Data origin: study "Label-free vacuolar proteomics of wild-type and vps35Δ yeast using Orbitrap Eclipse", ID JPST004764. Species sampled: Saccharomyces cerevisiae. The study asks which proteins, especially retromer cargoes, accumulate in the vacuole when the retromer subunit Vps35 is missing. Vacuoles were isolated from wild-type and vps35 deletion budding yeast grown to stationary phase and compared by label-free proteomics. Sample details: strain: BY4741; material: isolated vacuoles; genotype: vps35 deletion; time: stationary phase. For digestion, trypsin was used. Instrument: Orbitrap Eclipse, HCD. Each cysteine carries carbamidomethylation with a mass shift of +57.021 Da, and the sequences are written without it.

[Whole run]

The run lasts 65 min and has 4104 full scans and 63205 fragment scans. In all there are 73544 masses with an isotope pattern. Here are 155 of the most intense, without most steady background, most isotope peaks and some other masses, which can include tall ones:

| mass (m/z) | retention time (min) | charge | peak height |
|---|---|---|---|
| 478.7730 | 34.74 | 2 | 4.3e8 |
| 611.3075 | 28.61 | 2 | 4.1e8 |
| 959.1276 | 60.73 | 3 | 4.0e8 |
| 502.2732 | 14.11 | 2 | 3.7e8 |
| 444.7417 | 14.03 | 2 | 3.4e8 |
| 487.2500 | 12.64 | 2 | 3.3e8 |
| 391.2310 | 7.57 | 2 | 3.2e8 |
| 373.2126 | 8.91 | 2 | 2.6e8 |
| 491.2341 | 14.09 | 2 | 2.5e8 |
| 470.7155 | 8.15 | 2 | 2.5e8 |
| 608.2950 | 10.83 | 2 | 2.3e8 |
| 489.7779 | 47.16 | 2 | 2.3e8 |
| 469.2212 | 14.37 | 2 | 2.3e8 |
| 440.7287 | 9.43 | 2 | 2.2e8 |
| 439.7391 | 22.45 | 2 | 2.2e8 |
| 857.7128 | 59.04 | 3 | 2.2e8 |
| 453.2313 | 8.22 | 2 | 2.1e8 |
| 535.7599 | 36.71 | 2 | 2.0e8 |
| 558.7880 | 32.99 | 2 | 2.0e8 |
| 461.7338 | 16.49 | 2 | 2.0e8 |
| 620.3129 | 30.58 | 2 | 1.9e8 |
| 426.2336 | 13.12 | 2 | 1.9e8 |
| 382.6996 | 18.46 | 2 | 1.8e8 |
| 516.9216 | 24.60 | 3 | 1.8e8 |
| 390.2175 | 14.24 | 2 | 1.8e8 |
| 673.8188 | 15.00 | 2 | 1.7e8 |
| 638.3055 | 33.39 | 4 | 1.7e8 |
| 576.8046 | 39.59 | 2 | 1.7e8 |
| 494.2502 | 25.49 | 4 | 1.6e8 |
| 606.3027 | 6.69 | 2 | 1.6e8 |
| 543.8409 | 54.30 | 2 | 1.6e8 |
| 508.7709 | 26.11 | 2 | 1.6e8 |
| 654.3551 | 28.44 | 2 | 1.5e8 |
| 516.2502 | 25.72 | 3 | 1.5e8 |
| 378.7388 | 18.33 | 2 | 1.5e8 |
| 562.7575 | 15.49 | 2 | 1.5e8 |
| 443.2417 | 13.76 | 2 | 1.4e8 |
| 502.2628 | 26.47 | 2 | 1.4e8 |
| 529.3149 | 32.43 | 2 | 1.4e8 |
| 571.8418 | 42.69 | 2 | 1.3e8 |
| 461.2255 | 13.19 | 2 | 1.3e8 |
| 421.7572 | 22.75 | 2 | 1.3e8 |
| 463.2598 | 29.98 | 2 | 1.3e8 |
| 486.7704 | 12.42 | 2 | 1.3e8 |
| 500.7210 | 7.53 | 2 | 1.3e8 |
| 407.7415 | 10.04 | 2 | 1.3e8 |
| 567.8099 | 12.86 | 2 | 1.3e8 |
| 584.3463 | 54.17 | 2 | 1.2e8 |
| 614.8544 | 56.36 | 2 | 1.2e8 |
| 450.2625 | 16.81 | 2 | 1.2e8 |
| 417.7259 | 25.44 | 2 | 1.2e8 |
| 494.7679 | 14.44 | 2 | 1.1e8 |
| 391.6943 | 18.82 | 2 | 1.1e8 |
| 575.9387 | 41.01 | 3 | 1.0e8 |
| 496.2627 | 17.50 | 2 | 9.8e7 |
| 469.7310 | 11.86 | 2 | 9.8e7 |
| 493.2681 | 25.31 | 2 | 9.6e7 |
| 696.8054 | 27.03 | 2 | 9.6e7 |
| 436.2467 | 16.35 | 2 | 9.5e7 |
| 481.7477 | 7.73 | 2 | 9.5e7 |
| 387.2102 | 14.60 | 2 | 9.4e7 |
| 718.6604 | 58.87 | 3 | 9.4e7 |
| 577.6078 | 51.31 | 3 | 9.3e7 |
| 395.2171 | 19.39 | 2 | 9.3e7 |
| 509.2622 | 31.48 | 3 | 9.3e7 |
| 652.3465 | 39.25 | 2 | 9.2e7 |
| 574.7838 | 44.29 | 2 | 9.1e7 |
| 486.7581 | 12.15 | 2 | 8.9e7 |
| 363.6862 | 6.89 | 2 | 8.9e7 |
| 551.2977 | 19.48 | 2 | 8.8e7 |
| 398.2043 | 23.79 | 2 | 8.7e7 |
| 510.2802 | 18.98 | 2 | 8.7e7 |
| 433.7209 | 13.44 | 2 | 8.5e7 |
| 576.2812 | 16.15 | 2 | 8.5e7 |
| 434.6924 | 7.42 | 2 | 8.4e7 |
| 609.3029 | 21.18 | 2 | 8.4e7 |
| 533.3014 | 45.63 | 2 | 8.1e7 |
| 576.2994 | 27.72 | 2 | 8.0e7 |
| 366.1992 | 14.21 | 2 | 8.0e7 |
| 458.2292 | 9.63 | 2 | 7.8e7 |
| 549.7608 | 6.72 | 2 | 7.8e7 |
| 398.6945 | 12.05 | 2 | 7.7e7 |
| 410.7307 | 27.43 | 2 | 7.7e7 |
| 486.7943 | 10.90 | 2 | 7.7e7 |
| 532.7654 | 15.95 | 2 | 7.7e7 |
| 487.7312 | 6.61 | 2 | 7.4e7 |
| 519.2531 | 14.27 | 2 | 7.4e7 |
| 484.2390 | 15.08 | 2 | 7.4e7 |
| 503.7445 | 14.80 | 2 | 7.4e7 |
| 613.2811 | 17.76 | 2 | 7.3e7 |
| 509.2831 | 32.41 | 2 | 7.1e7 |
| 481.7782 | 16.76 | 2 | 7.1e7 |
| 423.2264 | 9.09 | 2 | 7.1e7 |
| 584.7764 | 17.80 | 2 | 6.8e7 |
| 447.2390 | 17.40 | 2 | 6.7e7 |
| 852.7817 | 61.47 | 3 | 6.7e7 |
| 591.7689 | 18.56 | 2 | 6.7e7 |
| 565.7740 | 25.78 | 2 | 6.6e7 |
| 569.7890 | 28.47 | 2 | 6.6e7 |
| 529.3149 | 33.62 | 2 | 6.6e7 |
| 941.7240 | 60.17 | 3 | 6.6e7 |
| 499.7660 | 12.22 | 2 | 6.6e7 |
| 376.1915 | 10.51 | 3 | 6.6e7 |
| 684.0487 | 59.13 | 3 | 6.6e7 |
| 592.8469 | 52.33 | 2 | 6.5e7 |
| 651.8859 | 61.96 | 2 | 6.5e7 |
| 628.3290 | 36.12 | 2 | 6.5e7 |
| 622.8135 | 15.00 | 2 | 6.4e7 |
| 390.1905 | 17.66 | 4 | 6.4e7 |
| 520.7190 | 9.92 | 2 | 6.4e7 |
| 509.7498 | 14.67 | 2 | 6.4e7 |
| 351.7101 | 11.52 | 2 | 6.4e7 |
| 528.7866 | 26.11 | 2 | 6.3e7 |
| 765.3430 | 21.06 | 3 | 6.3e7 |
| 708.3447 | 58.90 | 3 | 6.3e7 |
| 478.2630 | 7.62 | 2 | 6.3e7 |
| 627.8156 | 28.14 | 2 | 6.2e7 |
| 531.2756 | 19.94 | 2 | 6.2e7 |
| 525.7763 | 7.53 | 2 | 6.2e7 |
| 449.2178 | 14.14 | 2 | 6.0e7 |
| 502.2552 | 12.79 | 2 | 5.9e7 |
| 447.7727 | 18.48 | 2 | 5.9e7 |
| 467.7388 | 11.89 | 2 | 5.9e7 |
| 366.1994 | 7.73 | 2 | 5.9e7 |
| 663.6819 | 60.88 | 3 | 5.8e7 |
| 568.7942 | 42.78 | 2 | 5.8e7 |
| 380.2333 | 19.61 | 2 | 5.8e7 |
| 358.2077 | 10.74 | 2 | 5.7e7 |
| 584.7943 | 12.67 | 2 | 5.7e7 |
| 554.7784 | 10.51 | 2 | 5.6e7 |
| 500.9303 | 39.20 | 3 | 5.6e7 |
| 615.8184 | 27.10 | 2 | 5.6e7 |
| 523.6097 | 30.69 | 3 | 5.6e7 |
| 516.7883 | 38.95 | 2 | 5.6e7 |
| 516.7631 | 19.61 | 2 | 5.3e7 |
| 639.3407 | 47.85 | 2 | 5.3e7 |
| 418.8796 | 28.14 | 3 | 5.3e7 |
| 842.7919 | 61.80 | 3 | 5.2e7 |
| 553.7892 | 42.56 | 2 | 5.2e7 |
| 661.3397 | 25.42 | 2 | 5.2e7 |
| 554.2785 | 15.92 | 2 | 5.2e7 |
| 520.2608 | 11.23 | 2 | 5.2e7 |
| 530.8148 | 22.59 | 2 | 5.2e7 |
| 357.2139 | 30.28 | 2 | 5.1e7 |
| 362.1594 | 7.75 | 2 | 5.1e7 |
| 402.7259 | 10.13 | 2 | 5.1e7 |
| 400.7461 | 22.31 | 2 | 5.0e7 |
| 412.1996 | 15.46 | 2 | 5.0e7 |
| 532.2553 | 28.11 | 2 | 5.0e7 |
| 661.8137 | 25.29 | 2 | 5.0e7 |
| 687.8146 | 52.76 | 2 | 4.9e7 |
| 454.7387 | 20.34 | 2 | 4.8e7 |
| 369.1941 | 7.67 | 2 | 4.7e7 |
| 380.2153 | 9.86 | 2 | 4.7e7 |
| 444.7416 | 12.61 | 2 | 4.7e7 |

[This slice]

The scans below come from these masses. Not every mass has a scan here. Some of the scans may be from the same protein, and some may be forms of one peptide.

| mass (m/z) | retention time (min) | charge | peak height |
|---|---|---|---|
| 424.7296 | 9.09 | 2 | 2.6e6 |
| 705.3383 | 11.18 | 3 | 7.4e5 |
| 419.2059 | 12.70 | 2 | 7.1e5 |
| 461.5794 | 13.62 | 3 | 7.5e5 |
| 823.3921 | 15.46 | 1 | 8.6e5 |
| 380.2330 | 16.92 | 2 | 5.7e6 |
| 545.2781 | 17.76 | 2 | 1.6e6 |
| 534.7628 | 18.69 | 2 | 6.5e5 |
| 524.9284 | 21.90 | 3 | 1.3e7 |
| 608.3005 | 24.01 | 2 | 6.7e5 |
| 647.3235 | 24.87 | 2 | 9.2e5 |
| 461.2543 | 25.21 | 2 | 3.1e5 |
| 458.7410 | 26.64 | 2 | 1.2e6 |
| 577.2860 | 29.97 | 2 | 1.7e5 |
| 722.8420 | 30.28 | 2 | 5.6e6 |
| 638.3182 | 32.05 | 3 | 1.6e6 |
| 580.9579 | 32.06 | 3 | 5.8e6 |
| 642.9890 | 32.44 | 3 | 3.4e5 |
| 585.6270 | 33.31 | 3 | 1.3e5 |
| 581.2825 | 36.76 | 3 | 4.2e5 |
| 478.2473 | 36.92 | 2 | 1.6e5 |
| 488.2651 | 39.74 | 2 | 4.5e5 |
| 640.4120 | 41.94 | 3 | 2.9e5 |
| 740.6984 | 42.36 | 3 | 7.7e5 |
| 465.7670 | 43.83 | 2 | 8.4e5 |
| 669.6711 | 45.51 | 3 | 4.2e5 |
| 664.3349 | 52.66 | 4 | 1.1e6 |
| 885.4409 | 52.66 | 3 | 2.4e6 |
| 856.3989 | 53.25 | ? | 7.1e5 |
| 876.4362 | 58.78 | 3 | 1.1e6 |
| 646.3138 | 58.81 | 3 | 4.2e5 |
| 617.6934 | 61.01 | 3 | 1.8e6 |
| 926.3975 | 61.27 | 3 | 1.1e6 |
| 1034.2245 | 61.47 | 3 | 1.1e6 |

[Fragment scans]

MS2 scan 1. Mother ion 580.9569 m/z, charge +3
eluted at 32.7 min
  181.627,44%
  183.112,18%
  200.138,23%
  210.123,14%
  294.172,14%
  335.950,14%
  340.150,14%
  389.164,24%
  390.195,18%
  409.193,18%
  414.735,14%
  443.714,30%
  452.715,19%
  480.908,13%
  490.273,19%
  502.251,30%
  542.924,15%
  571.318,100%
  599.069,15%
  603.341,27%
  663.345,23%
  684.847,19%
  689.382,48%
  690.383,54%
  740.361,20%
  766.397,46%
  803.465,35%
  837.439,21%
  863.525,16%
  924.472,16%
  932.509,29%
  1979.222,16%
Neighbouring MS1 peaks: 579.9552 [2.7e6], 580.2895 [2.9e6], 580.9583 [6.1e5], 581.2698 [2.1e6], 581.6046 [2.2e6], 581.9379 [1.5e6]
Peak identities:
603.341	y5
766.397	y6
837.439	y7
924.472	y8
389.164	b3
502.251	b4
452.715	b8²⁺
443.714	b8-H2O²⁺
First choice: NHHLLSDSAYEDLVK
P(correct): 90%

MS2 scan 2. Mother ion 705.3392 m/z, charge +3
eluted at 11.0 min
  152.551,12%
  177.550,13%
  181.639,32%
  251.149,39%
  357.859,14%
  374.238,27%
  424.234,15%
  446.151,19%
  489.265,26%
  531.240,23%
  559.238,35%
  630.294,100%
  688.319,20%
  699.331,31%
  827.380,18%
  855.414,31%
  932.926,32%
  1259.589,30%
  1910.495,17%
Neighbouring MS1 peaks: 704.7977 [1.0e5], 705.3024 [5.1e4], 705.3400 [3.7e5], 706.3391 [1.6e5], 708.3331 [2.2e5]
Peak identities:
1259.589	y11
630.294	y11²⁺
251.149	b2
855.414	b7
827.380	b15²⁺
699.331	p-H2O³⁺
First choice: LHSHDHKPPVSESSDWQK
P(correct): 60%

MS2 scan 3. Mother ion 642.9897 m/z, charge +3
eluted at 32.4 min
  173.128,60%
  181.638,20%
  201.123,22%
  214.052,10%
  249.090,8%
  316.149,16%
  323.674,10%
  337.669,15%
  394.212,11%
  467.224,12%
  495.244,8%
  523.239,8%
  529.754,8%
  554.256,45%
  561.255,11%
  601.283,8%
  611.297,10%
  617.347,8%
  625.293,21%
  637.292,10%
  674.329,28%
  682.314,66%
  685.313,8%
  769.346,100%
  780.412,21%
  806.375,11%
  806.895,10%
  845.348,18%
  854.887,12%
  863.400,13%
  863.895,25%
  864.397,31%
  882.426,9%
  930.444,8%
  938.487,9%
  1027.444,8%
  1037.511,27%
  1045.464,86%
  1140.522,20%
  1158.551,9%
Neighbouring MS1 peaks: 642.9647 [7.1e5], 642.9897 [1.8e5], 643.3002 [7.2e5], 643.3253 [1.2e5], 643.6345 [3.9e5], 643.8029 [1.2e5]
Peak identities:
617.347	y5
780.412	y6
938.487	y8
1140.522	y10
561.255	b5
674.329	b6
337.669	b6²⁺
394.212	b7²⁺
495.244	b9²⁺
529.754	b10-H2O²⁺
882.426	b16-NH3²⁺
First choice: ATNHHLLSDSAYEELVK
P(correct): 90%
Probably co-isolated: SLDLEKDEDISGASYER/3 at m/z 642.97, with b2 201.123, b3 316.149, y3 467.224, y4 554.256, y5 625.293, y6 682.314, y7 769.346, b9 1045.464, b10 1158.551

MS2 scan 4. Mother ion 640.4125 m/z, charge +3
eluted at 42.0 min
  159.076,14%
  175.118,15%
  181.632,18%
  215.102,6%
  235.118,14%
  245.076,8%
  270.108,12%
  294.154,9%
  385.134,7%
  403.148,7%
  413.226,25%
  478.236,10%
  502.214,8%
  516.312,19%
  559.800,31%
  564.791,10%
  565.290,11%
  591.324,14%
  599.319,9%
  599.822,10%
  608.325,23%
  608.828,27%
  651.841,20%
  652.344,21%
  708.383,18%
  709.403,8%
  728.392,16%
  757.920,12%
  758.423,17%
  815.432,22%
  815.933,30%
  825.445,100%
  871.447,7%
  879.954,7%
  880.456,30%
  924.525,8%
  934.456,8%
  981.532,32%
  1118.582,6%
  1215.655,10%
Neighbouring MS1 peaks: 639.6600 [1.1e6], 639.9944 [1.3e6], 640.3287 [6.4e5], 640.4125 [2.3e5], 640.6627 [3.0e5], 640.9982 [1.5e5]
Peak identities: -
First choice: unknown

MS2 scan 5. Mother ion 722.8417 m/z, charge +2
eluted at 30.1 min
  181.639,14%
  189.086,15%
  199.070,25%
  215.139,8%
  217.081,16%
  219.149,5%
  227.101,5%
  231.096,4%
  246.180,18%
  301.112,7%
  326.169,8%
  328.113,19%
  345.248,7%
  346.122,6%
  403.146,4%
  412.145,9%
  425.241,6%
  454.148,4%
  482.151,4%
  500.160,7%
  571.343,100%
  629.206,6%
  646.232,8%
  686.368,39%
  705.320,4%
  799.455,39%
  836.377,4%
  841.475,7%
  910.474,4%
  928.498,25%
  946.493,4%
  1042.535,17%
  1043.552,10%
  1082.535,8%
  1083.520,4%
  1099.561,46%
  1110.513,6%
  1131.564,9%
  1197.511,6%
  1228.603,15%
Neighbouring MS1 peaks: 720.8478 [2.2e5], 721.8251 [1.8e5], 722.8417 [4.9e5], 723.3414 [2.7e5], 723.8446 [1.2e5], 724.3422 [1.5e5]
Peak identities:
246.180	y2
345.248	y3
571.343	y5
686.368	y6
799.455	y7
928.498	y8
1042.535	y9
1099.561	y10
1228.603	y11
217.081	b2
346.122	b3
403.146	b4
646.232	b6
910.474	y8-H2O
1082.535	y10-NH3
199.070	b2-H2O
328.113	b3-H2O
500.160	b5-NH3
629.206	b6-NH3
189.086	a2
227.101	int(PE)
231.096	int(TE)
301.112	int(EGN)
326.169	int(LDP)
425.241	int(PEVV)
First choice: DTEGNELDPEVVK
P(correct): 99%

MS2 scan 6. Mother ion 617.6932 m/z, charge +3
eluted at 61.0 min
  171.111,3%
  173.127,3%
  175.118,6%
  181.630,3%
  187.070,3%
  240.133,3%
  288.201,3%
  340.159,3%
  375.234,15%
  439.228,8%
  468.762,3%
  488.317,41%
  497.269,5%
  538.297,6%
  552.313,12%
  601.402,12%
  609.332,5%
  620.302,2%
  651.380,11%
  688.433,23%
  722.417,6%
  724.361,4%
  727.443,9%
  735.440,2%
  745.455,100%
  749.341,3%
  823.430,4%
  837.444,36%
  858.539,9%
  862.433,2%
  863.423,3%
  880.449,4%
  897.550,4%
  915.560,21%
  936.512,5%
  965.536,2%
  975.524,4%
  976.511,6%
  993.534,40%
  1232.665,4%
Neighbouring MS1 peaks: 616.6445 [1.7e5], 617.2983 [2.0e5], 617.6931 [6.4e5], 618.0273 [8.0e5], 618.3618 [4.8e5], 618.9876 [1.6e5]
Peak identities:
175.118	y1
288.201	y2
375.234	y3
488.317	y4
601.402	y5
688.433	y6
745.455	y7
858.539	y8
915.560	y9
552.313	b5
651.380	b6
722.417	b7
837.444	b8
936.512	b9
993.534	b10
727.443	y7-H2O
897.550	y9-H2O
975.524	b10-H2O
976.511	b10-NH3
1232.665	b13-H2O
965.536	a10
171.111	int(VA)
187.070	int(AD)
340.159	int(PQN)
439.228	int(PQNV)
538.297	int(PQNVV)
609.332	int(PQNVVA)
First choice: IPQNVVADVGIGSIISLR
P(correct): 98%

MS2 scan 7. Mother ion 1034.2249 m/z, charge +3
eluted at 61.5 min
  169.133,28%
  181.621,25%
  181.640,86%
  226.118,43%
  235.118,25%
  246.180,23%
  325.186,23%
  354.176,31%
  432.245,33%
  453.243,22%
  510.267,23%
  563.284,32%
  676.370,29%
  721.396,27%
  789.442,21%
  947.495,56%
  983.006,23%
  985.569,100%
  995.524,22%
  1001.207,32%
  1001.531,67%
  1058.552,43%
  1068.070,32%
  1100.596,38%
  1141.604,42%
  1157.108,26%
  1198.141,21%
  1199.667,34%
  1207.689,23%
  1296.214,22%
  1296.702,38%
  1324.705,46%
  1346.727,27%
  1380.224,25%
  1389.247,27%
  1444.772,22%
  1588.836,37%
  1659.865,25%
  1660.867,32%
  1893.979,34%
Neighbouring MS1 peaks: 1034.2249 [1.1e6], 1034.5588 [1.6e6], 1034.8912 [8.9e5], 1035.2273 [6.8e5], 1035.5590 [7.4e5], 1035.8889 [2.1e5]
Peak identities:
246.180	y2
432.245	y4
563.284	y5
676.370	y6
789.442	y7
985.569	y9
1100.596	y10
1199.667	y11
1346.727	y12
1588.836	y14
1659.865	y15
1893.979	y17
947.495	y17²⁺
983.006	y18²⁺
1068.070	y20²⁺
1141.604	y21²⁺
1198.141	y22²⁺
1296.214	y24²⁺
1324.705	y25²⁺
1001.207	y28³⁺
325.186	b3
453.243	b4
510.267	b5
1207.689	b12
721.396	b14²⁺
1058.552	b20²⁺
1380.224	y26-NH3²⁺
169.133	a2
226.118	int(PQ)
235.118	int(PH)
354.176	int(PQQ)
1660.867	y15 isotope
First choice: VPQQGPVIFVAAPHANQFVDPVILMGEVK
P(correct): 99%

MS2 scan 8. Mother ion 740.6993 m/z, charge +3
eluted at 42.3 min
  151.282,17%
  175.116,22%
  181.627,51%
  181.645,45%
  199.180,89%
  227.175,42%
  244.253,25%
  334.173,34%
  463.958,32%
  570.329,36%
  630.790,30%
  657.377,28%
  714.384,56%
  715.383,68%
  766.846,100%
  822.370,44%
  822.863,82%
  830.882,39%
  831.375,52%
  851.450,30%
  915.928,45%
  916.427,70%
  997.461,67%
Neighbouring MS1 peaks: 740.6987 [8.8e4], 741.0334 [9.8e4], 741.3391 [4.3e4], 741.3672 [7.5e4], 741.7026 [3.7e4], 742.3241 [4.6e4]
Peak identities:
175.116	y1
570.329	y6
657.377	y7
714.384	y8
851.450	y9
630.790	y12²⁺
766.846	y15²⁺
830.882	y16²⁺
915.928	y18²⁺
997.461	y19²⁺
227.175	b2
822.370	y16-NH3²⁺
199.180	a2
334.173	int(LYG)
916.427	y18²⁺ isotope
First choice: ILYGLQSANYDMHGSPGGLAR
P(correct): 99%

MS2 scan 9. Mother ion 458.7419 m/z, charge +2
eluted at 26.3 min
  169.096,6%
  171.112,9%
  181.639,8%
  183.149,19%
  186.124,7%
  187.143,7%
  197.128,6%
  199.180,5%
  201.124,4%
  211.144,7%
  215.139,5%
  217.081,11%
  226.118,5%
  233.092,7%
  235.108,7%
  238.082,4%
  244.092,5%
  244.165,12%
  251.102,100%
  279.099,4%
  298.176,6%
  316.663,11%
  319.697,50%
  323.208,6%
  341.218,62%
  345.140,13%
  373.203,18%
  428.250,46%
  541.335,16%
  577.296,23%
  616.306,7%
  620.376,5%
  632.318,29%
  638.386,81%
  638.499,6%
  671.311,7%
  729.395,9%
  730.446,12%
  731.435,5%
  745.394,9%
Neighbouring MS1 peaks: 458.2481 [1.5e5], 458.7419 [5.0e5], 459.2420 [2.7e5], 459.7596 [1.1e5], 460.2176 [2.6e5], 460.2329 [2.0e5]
Peak identities:
244.165	y2
341.218	y3
428.250	y4
541.335	y5
638.386	y6
319.697	y6²⁺
279.099	b2
323.208	y3-H2O
620.376	y6-H2O
251.102	a2
183.149	int(PL-CO)
201.124	int(LS)
211.144	int(PL)
298.176	int(PLS)
First choice: DYPLSPPK
P(correct): 99%

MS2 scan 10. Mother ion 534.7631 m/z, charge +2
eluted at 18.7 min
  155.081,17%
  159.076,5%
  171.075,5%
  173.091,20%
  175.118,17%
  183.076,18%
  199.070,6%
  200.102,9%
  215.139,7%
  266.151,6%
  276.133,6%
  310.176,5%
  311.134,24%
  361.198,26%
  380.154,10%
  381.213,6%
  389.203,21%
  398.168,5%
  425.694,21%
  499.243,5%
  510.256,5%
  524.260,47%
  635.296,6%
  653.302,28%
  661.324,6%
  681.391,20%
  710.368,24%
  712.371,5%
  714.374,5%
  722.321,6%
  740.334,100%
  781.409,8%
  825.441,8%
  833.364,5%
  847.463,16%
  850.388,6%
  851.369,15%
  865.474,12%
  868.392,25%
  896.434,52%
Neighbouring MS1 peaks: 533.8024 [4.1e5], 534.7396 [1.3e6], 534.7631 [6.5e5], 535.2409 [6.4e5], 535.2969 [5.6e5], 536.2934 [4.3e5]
Peak identities: -
First choice: unidentified

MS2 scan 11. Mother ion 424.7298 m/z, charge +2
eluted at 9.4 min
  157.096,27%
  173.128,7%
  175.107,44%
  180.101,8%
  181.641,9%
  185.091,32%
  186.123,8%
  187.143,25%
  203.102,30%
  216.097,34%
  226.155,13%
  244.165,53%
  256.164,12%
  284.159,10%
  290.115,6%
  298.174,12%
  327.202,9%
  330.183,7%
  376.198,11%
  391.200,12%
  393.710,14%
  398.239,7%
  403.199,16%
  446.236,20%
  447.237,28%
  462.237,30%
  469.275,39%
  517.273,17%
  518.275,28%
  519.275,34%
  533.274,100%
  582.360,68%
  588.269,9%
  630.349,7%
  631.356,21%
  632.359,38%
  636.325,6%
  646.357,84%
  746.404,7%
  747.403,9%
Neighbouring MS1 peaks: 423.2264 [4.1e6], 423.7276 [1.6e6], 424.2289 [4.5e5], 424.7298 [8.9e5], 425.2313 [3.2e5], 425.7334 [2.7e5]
Peak identities:
244.165	y2
391.200	y3
462.237	y4
533.274	y5
646.357	y6
747.403	y7
203.102	b2
226.155	y2-H2O
327.202	y3-CH4SO
398.239	y4-CH4SO
469.275	y5-CH4SO
582.360	y6-CH4SO
185.091	b2-H2O
298.174	b3-H2O
175.107	a2
256.164	int(LAA)
290.115	int(AAM[+15.9949])
403.199	int(LAAM[+15.9949])
First choice: TTLAAM[+15.9949]PK
P(correct): 99%

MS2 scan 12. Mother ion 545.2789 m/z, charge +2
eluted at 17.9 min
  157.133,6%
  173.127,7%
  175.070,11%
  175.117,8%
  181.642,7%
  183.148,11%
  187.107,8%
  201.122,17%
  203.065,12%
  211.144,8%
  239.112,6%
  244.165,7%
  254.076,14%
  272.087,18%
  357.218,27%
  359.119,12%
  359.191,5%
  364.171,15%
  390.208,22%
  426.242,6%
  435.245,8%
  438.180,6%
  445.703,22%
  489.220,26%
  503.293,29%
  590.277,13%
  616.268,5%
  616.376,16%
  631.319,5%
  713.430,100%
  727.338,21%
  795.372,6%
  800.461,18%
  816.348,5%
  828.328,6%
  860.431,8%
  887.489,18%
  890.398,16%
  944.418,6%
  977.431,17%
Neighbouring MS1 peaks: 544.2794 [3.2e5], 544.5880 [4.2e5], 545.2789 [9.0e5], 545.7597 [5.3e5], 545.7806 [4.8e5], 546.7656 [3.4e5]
Peak identities:
175.117	y1
390.208	y3
503.293	y4
616.376	y5
713.430	y6
357.218	y6²⁺
800.461	y7
887.489	y8
203.065	b2
435.245	y8-H2O²⁺
272.087	b3-H2O
359.119	b4-H2O
175.070	a2
173.127	int(IS-CO)
183.148	int(PI-CO)
201.122	int(IS)
211.144	int(PI)
First choice: DSSSPIISQR
P(correct): 99%

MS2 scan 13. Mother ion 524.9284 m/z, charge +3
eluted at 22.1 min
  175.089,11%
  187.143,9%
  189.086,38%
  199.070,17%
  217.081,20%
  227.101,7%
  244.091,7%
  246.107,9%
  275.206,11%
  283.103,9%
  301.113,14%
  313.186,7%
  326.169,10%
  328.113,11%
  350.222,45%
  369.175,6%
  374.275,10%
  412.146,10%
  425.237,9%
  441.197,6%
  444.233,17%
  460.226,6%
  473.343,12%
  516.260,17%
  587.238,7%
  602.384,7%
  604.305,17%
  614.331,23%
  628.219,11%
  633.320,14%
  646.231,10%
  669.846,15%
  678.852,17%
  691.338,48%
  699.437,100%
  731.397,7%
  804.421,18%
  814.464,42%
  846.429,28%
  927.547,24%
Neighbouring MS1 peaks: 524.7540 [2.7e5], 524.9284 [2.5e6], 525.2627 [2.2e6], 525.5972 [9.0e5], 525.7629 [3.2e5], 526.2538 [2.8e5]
Compared with scan 5, the neutral mass is about 128.09 Da heavier. Shared peaks include scan 5's b2 and b6. Shifted by that mass: that scan's y2 to 374.275 (y3 here), y3 to 473.343 (y4 here), y5 to 699.437 (y6 here), y6 to 814.464 (y7 here), y7 to 927.547 (y8 here).
Peak identities:
275.206	y2
374.275	y3
473.343	y4
602.384	y5
699.437	y6
350.222	y6²⁺
814.464	y7
927.547	y8
614.331	y11²⁺
678.852	y12²⁺
217.081	b2
646.231	b6
669.846	y12-H2O²⁺
199.070	b2-H2O
328.113	b3-H2O
628.219	b6-H2O
189.086	a2
227.101	int(PE)
244.091	int(NE)
283.103	int(EGN-H2O)
301.113	int(EGN)
326.169	int(LDP)
425.237	int(PEVV)
441.197	int(DPEV)
First choice: DTEGNELDPEVVKK
P(correct): 99%
Probably co-isolated: SGTISPWSSK/2 at m/z 525.26, with b3 246.107, y5 604.305, y6 691.338, y7 804.421

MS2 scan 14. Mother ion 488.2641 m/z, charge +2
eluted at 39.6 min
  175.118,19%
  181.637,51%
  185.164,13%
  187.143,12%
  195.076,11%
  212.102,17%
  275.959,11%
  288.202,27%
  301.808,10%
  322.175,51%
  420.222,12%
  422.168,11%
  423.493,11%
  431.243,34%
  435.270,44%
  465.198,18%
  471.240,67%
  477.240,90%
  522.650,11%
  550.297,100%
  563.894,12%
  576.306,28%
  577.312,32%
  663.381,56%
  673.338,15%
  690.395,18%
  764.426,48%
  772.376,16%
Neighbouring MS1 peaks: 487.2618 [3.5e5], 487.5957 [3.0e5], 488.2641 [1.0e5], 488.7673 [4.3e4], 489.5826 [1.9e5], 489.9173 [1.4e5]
Peak identities:
175.118	y1
288.202	y2
435.270	y3
550.297	y4
663.381	y5
764.426	y6
431.243	y7²⁺
212.102	b2
195.076	b2-NH3
First choice: NPTIDFLR
P(correct): 99%

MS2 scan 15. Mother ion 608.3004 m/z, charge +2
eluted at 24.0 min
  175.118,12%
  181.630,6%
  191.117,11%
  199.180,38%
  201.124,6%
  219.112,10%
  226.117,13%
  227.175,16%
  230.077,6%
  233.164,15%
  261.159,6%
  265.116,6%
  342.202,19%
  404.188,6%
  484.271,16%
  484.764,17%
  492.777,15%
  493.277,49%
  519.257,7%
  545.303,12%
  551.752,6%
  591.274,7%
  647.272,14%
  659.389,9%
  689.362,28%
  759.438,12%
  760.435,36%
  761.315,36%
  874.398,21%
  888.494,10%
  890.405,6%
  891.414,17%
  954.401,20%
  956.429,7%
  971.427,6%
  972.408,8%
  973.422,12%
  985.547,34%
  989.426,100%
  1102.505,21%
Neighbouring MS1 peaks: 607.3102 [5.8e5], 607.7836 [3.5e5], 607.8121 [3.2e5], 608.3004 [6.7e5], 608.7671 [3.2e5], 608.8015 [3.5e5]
Peak identities:
175.118	y1
404.188	y3
647.272	y5
761.315	y6
874.398	y7
989.426	y8
1102.505	y9
551.752	y9²⁺
227.175	b2
342.202	b3
972.408	y8-NH3
199.180	a2
230.077	int(ND)
First choice: ILDLNNENDR
P(correct): 99%

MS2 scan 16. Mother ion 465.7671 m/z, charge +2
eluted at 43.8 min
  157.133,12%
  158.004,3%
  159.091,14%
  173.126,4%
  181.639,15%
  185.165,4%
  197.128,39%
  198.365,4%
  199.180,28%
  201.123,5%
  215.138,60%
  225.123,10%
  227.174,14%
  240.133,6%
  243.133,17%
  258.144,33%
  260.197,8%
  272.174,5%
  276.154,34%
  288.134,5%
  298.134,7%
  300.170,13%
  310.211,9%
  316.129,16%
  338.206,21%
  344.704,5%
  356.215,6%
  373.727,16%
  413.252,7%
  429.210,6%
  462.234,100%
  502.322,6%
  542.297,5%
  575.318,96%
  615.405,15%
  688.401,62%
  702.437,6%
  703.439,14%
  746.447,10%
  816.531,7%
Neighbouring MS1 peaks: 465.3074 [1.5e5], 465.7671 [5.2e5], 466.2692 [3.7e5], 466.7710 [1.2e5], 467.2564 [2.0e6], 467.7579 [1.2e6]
Peak identities:
276.154	y2
462.234	y3
575.318	y4
688.401	y5
344.704	y5²⁺
243.133	b2
356.215	b3
258.144	y2-H2O
225.123	b2-H2O
338.206	b3-H2O
215.138	a2
199.180	int(LL-CO)
227.174	int(LL)
272.174	int(LW-CO)
288.134	int(WE-CO)
300.170	int(LW)
316.129	int(WE)
413.252	int(LLW)
429.210	int(LWE)
542.297	int(LLWE)
159.091	Imm-W
First choice: ELLLWEK
P(correct): 95%

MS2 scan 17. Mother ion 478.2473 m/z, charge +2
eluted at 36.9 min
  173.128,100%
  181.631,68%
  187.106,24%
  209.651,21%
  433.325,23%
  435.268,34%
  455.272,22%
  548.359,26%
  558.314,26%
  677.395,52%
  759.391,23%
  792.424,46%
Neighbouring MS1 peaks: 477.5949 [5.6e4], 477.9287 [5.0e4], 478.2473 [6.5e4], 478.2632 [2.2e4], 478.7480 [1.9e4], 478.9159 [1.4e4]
Peak identities:
435.268	y3
548.359	y4
677.395	y5
792.424	y6
First choice: YDEIIFR
P(correct): 99%

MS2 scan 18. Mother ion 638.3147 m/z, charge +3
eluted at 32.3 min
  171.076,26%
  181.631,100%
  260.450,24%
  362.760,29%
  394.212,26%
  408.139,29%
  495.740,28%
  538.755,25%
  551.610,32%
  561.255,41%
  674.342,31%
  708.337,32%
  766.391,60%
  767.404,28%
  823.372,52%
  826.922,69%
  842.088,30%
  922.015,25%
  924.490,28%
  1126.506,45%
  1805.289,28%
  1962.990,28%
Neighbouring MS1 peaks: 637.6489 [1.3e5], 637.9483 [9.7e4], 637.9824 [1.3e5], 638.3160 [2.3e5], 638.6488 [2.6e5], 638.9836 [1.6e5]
Peak identities:
766.391	y6
1126.506	y10
561.255	b5
674.342	b6
394.212	b7²⁺
538.755	b10²⁺
408.139	int(YED)
First choice: ATNHHLLSDSAYEDLVK
P(correct): 90%

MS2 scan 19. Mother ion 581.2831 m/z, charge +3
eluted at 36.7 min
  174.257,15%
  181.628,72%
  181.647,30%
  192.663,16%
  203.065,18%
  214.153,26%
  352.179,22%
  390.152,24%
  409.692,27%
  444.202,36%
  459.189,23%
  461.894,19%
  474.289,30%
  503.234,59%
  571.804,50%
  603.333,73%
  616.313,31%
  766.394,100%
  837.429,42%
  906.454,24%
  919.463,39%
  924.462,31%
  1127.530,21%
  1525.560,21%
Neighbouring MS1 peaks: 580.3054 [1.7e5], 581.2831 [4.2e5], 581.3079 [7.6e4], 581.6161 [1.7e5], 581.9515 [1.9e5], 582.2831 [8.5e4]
Peak identities:
474.289	y4
603.333	y5
766.394	y6
837.429	y7
924.462	y8
390.152	b3
503.234	b4
616.313	b5
352.179	b6²⁺
409.692	b7²⁺
906.454	y8-H2O
444.202	b8-H2O²⁺
203.065	int(SD)
First choice: DHHLLSDSAYEDLVK
P(correct): 99%

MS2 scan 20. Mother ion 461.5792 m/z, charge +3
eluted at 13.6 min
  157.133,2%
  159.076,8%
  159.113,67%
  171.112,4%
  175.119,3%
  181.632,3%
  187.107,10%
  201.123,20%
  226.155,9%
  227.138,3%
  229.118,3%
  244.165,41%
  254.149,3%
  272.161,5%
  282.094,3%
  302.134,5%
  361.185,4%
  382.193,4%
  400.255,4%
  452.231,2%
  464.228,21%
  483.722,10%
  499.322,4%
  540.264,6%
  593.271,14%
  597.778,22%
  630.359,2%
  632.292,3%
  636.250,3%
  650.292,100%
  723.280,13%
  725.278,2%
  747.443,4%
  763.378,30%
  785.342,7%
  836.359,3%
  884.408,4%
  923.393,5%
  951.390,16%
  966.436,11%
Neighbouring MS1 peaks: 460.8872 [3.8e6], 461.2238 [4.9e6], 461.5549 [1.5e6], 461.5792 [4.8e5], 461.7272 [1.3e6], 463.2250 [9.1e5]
Peak identities: -
First choice: no reliable match
Part of the spectrum fits: SAIGEGMTR/2 at m/z 461.22, with b2 159.076, y1 175.119, b3 272.161, y4 464.228, y5 593.271, y6 650.292, y7 763.378

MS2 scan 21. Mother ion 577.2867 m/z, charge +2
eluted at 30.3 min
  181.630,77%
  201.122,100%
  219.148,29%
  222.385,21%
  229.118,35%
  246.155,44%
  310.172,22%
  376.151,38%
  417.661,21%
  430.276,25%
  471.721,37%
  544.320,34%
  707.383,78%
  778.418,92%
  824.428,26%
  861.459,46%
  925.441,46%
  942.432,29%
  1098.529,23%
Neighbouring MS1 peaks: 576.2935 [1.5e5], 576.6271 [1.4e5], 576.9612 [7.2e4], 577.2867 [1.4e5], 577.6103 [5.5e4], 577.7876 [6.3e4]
Peak identities:
430.276	y4
544.320	y5
707.383	y6
778.418	y7
229.118	b2
376.151	b3
861.459	y8-CH4SO
201.122	a2
First choice: DIM[+15.9949]AYNAALR
P(correct): 99%

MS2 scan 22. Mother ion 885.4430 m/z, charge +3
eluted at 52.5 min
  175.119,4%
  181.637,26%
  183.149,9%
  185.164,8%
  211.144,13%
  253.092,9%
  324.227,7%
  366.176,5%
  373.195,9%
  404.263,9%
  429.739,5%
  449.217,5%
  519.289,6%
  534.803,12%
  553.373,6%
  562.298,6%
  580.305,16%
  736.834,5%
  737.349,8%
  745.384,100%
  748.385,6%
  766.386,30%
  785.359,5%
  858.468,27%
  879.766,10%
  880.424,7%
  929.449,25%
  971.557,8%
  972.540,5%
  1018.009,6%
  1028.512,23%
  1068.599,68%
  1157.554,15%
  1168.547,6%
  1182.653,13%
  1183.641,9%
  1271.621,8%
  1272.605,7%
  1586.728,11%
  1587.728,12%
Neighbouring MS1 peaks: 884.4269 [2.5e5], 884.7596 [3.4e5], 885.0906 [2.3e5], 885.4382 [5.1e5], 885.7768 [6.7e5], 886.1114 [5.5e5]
Peak identities:
175.119	y1
404.263	y3
519.289	y4
745.384	y6
373.195	y6²⁺
858.468	y7
429.739	y7²⁺
971.557	y8
1068.599	y9
534.803	y9²⁺
1182.653	y10
253.092	b2
366.176	b3
580.305	b5
766.386	b6
929.449	b7
1028.512	b8
1157.554	b9
1271.621	b10
736.834	b12²⁺
1586.728	b13
449.217	b4-H2O
562.298	b5-H2O
748.385	b6-H2O
785.359	b13-NH3²⁺
879.766	p-NH3³⁺
183.149	int(PL-CO)
211.144	int(PL)
324.227	int(PLL)
1587.728	b13 isotope
First choice: HDLTLWYVENNSNPLLPEDTKR
P(correct): 99%

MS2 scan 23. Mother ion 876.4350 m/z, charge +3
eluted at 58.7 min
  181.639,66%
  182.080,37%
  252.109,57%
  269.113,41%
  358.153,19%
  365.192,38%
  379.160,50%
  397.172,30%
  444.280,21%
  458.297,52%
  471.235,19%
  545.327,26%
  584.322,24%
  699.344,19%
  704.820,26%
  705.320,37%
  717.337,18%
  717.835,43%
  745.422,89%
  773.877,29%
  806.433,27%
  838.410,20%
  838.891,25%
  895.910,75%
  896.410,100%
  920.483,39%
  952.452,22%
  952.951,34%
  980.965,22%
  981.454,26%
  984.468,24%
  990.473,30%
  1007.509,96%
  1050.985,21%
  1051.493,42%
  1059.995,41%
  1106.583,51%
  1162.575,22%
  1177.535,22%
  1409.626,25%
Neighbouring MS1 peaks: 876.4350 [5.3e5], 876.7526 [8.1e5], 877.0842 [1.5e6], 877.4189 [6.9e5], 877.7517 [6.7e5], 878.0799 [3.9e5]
Peak identities:
458.297	y4
545.327	y5
806.433	y7
920.483	y8
1007.509	y9
1106.583	y10
358.153	b3
471.235	b4
584.322	b5
699.344	b6
704.820	b12²⁺
990.473	y9-NH3
984.468	b9-H2O
379.160	int(TYN)
705.320	b12²⁺ isotope
First choice: GYHIIDTTTYNELVSNFNSPTLK
P(correct): 99%

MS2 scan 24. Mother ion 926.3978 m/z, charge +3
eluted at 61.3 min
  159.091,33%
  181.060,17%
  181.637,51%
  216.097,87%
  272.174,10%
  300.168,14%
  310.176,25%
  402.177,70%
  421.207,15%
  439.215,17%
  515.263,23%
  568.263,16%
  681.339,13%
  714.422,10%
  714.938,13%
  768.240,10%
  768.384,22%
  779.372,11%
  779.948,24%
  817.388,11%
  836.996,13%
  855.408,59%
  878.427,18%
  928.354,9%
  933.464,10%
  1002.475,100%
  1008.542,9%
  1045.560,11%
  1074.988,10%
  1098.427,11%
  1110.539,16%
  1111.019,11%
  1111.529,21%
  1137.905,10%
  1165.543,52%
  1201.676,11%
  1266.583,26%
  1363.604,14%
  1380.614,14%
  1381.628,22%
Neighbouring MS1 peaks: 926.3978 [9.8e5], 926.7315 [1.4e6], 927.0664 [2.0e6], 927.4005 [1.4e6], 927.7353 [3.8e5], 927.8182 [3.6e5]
Peak identities:
310.176	y2
439.215	y3
568.263	y4
681.339	y5
768.384	y6
855.408	y7
1002.475	y8
1165.543	y9
1266.583	y10
1380.614	y11
216.097	b2
402.177	b3
515.263	b4
421.207	y3-H2O
1363.604	y11-NH3
272.174	int(WL-CO)
300.168	int(WL)
159.091	Imm-W
1381.628	y11 isotope
First choice: SQWLSGWDYNCNTYFSSLEEYK
P(correct): 99%

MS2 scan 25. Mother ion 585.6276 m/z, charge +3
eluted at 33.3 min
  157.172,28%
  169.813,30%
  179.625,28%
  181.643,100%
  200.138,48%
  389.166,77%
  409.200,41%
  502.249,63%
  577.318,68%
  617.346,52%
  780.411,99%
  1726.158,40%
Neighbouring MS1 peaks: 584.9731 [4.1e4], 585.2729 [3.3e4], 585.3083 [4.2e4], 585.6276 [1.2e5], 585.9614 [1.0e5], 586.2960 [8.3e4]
Compared with scan 3, the neutral mass is about 172.09 Da lighter. Recurring here: that scan's y5 and y6. Shifted by that mass, divided by the ion's charge: that scan's b5 to 389.166 (b3 here), b6 to 502.249 (b4 here), b9²⁺ to 409.200 (b7²⁺ here).
Peak identities:
617.346	y5
780.411	y6
389.166	b3
502.249	b4
409.200	b7²⁺
First choice: NHHLLSDSAYEELVK
P(correct): 90%

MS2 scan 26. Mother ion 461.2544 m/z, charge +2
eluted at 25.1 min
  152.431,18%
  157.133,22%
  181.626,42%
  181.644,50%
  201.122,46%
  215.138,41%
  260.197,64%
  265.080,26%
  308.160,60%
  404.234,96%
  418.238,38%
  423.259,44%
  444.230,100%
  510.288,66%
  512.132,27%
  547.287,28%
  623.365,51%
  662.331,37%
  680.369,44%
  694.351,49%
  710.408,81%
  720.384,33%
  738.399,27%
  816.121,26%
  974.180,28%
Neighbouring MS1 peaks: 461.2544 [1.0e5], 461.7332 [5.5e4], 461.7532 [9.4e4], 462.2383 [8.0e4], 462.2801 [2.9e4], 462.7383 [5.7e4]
Peak identities:
260.197	y2
423.259	y3
510.288	y4
710.408	y6
404.234	y7²⁺
First choice: NPSLSYLK
P(correct): 99%

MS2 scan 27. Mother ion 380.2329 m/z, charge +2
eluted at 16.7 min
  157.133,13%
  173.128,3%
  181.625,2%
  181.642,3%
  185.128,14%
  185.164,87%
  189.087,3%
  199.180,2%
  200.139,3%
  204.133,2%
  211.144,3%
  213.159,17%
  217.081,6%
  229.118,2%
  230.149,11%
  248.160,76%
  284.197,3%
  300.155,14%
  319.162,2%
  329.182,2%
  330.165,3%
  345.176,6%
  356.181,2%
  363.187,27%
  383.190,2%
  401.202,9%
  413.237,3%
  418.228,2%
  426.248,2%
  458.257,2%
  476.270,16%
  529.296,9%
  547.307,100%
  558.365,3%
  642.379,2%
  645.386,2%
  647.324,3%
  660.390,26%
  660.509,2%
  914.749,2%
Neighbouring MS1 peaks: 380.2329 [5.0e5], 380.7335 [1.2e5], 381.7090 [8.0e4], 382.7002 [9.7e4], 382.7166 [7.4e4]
Peak identities:
248.160	y2
363.187	y3
476.270	y4
547.307	y5
660.390	y6
213.159	b2
284.197	b3
230.149	y2-H2O
345.176	y3-H2O
458.257	y4-H2O
529.296	y5-H2O
642.379	y6-H2O
185.164	a2
157.133	int(IA-CO)
185.128	int(IA)
189.087	int(DT-CO)
217.081	int(DT)
229.118	int(LD)
300.155	int(ALD)
330.165	int(LDT)
401.202	int(ALDT)
413.237	int(IALD)
First choice: VIALDTK
P(correct): 99%

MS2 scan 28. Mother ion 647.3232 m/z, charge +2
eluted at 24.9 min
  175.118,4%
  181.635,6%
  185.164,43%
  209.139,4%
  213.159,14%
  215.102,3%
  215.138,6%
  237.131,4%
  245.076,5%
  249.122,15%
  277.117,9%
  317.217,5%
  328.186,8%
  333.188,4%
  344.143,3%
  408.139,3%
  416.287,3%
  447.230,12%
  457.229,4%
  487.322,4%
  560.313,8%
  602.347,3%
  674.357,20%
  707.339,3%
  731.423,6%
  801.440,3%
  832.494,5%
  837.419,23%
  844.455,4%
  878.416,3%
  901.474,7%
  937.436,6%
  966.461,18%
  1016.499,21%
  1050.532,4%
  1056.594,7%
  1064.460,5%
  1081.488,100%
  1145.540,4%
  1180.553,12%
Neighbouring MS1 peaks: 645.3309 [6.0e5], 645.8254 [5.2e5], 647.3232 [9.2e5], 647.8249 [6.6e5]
Peak identities:
175.118	y1
333.188	y3
447.230	y4
560.313	y5
674.357	y6
837.419	y7
966.461	y8
1081.488	y9
1180.553	y10
213.159	b2
328.186	b3
457.229	b4
1064.460	y9-NH3
185.164	a2
215.102	int(VD)
245.076	int(DE)
344.143	int(VDE)
408.139	int(DEY)
First choice: IVDEYNINASR
P(correct): 99%

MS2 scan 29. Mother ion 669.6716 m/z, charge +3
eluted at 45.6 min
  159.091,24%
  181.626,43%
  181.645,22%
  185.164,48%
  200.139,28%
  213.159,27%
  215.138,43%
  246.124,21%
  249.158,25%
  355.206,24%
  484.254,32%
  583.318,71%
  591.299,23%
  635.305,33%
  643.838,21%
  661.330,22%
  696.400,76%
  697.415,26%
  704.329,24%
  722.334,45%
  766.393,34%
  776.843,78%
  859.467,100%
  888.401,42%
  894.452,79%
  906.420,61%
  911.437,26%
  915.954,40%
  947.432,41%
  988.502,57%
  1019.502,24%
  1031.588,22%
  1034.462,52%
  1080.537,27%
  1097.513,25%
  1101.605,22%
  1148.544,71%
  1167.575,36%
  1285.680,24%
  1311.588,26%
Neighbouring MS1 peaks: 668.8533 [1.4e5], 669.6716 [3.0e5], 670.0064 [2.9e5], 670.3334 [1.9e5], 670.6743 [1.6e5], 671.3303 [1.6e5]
Peak identities:
355.206	y3
484.254	y4
583.318	y5
696.400	y6
859.467	y7
988.502	y8
1101.605	y9
1285.680	y11
635.305	b5
722.334	b6
906.420	b8
1019.502	b9
1148.544	b10
1311.588	b11
200.139	y2-H2O
704.329	b6-H2O
888.401	b8-H2O
185.164	int(LV-CO)
213.159	int(LV)
First choice: KEDYVSPSLEYLVEHAK
P(correct): 99%

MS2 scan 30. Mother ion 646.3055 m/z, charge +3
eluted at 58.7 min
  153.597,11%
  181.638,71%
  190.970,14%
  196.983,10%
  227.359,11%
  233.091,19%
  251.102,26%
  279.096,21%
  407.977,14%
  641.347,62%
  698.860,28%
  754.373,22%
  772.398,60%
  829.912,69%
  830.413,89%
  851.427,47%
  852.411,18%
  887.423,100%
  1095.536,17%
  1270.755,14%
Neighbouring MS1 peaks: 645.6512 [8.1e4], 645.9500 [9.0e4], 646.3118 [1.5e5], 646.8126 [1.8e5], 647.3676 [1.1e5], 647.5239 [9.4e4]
Peak identities:
641.347	y10²⁺
698.860	y11²⁺
772.398	y12²⁺
829.912	y13²⁺
887.423	y14²⁺
279.096	b2
251.102	a2
830.413	y13²⁺ isotope
First choice: YDDFDGIRYDEIIFR
P(correct): 90%

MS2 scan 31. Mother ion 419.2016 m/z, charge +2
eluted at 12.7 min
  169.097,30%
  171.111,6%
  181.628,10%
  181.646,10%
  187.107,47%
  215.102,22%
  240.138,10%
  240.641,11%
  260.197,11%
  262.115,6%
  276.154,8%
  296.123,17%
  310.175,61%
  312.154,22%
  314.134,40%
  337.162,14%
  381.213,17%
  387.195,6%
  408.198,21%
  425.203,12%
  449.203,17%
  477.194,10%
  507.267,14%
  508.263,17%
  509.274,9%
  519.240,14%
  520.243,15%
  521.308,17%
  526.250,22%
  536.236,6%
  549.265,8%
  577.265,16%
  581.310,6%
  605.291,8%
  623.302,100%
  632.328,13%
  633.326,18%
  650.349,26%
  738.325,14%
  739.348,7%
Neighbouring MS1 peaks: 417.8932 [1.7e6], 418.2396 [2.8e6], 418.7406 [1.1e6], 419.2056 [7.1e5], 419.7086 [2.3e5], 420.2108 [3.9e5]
Peak identities:
310.175	y2
425.203	y3
526.250	y4
623.302	y5
738.325	y6
215.102	b2
312.154	b3
605.291	y5-H2O
187.107	a2
296.123	int(DPT-H2O)
314.134	int(DPT)
477.194	int(PTDY)
First choice: VDPTDYK
P(correct): 99%

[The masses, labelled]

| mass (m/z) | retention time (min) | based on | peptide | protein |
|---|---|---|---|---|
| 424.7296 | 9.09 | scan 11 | TTLAAM[+15.9949]PK | ERG28 |
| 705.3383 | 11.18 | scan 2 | LHSHDHKPPVSESSDWQK (uncertain) | PMT1, if the peptide is right |
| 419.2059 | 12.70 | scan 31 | VDPTDYK | SCT1 |
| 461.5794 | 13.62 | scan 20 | unassigned | - |
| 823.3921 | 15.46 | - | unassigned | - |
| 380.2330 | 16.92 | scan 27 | VIALDTK | PMT1 |
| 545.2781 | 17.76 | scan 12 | DSSSPIISQR | SCT1 |
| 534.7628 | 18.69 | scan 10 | unassigned | - |
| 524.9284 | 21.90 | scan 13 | DTEGNELDPEVVKK | PMT1 |
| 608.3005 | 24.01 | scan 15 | ILDLNNENDR | NUM1 |
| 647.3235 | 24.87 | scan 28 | IVDEYNINASR | ORC6 |
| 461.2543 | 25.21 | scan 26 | NPSLSYLK | NUM1 |
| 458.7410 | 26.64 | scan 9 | DYPLSPPK | UBC7 |
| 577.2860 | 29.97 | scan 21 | DIM[+15.9949]AYNAALR | SCT1 |
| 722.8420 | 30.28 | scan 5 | DTEGNELDPEVVK | PMT1 |
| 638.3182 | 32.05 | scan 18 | ATNHHLLSDSAYEDLVK | NUM1 |
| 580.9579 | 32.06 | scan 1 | NHHLLSDSAYEDLVK | NUM1 |
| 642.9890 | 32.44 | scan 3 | ATNHHLLSDSAYEELVK | NUM1 |
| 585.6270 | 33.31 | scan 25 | NHHLLSDSAYEELVK | NUM1 |
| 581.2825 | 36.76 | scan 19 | DHHLLSDSAYEDLVK | NUM1 |
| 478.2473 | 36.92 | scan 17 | YDEIIFR | ORC6 |
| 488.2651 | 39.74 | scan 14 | NPTIDFLR | NUM1 |
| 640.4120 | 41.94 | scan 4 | unassigned | - |
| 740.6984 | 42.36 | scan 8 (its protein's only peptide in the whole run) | ILYGLQSANYDMHGSPGGLAR | AUR1 (rests on one peptide) |
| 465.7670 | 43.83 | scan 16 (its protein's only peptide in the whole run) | ELLLWEK | CTI6 (rests on one peptide) |
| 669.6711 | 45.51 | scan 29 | KEDYVSPSLEYLVEHAK | NUM1 |
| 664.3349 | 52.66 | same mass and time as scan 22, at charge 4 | HDLTLWYVENNSNPLLPEDTKR | PMT1 |
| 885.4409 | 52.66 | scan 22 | HDLTLWYVENNSNPLLPEDTKR | PMT1 |
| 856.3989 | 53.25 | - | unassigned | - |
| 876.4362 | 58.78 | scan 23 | GYHIIDTTTYNELVSNFNSPTLK | NUM1 |
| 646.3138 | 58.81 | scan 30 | YDDFDGIRYDEIIFR | ORC6 |
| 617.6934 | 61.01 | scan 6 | IPQNVVADVGIGSIISLR | PMT1 |
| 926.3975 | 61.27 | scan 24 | SQWLSGWDYNCNTYFSSLEEYK | PMT1 |
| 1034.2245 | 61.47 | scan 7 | VPQQGPVIFVAAPHANQFVDPVILMGEVK | SCT1 |

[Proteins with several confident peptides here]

- Scans 1, 3, 14, 15, 18, 19, 23, 25, 26 and 29: 10 peptides of Nuclear migration protein NUM1 (NUM1, Q00402). These scans cover residues 234-243, 567-574, 587-620, 741-755, 1066-1082, 1446-1468 and 1919-1926 of its 2748 residues.
- Scans 5, 6, 13, 22, 24 and 27: 6 peptides of Dolichyl-phosphate-mannose--protein mannosyltransferase 1 (PMT1, P33775). These scans cover residues 319-336, 461-467, 504-525, 721-742 and 785-798 of its 817 residues. Scan 2 may belong here too.
- Scans 7, 12, 21 and 31: 4 peptides of Glycerol-3-phosphate O-acyltransferase 1 (SCT1, P32784). These scans cover residues 77-105, 154-160, 404-413 and 638-647 of its 759 residues.
- Scans 17, 28 and 30: 3 peptides of Origin recognition complex subunit 6 (ORC6, P38826). These scans cover residues 302-312 and 386-400 of its 435 residues.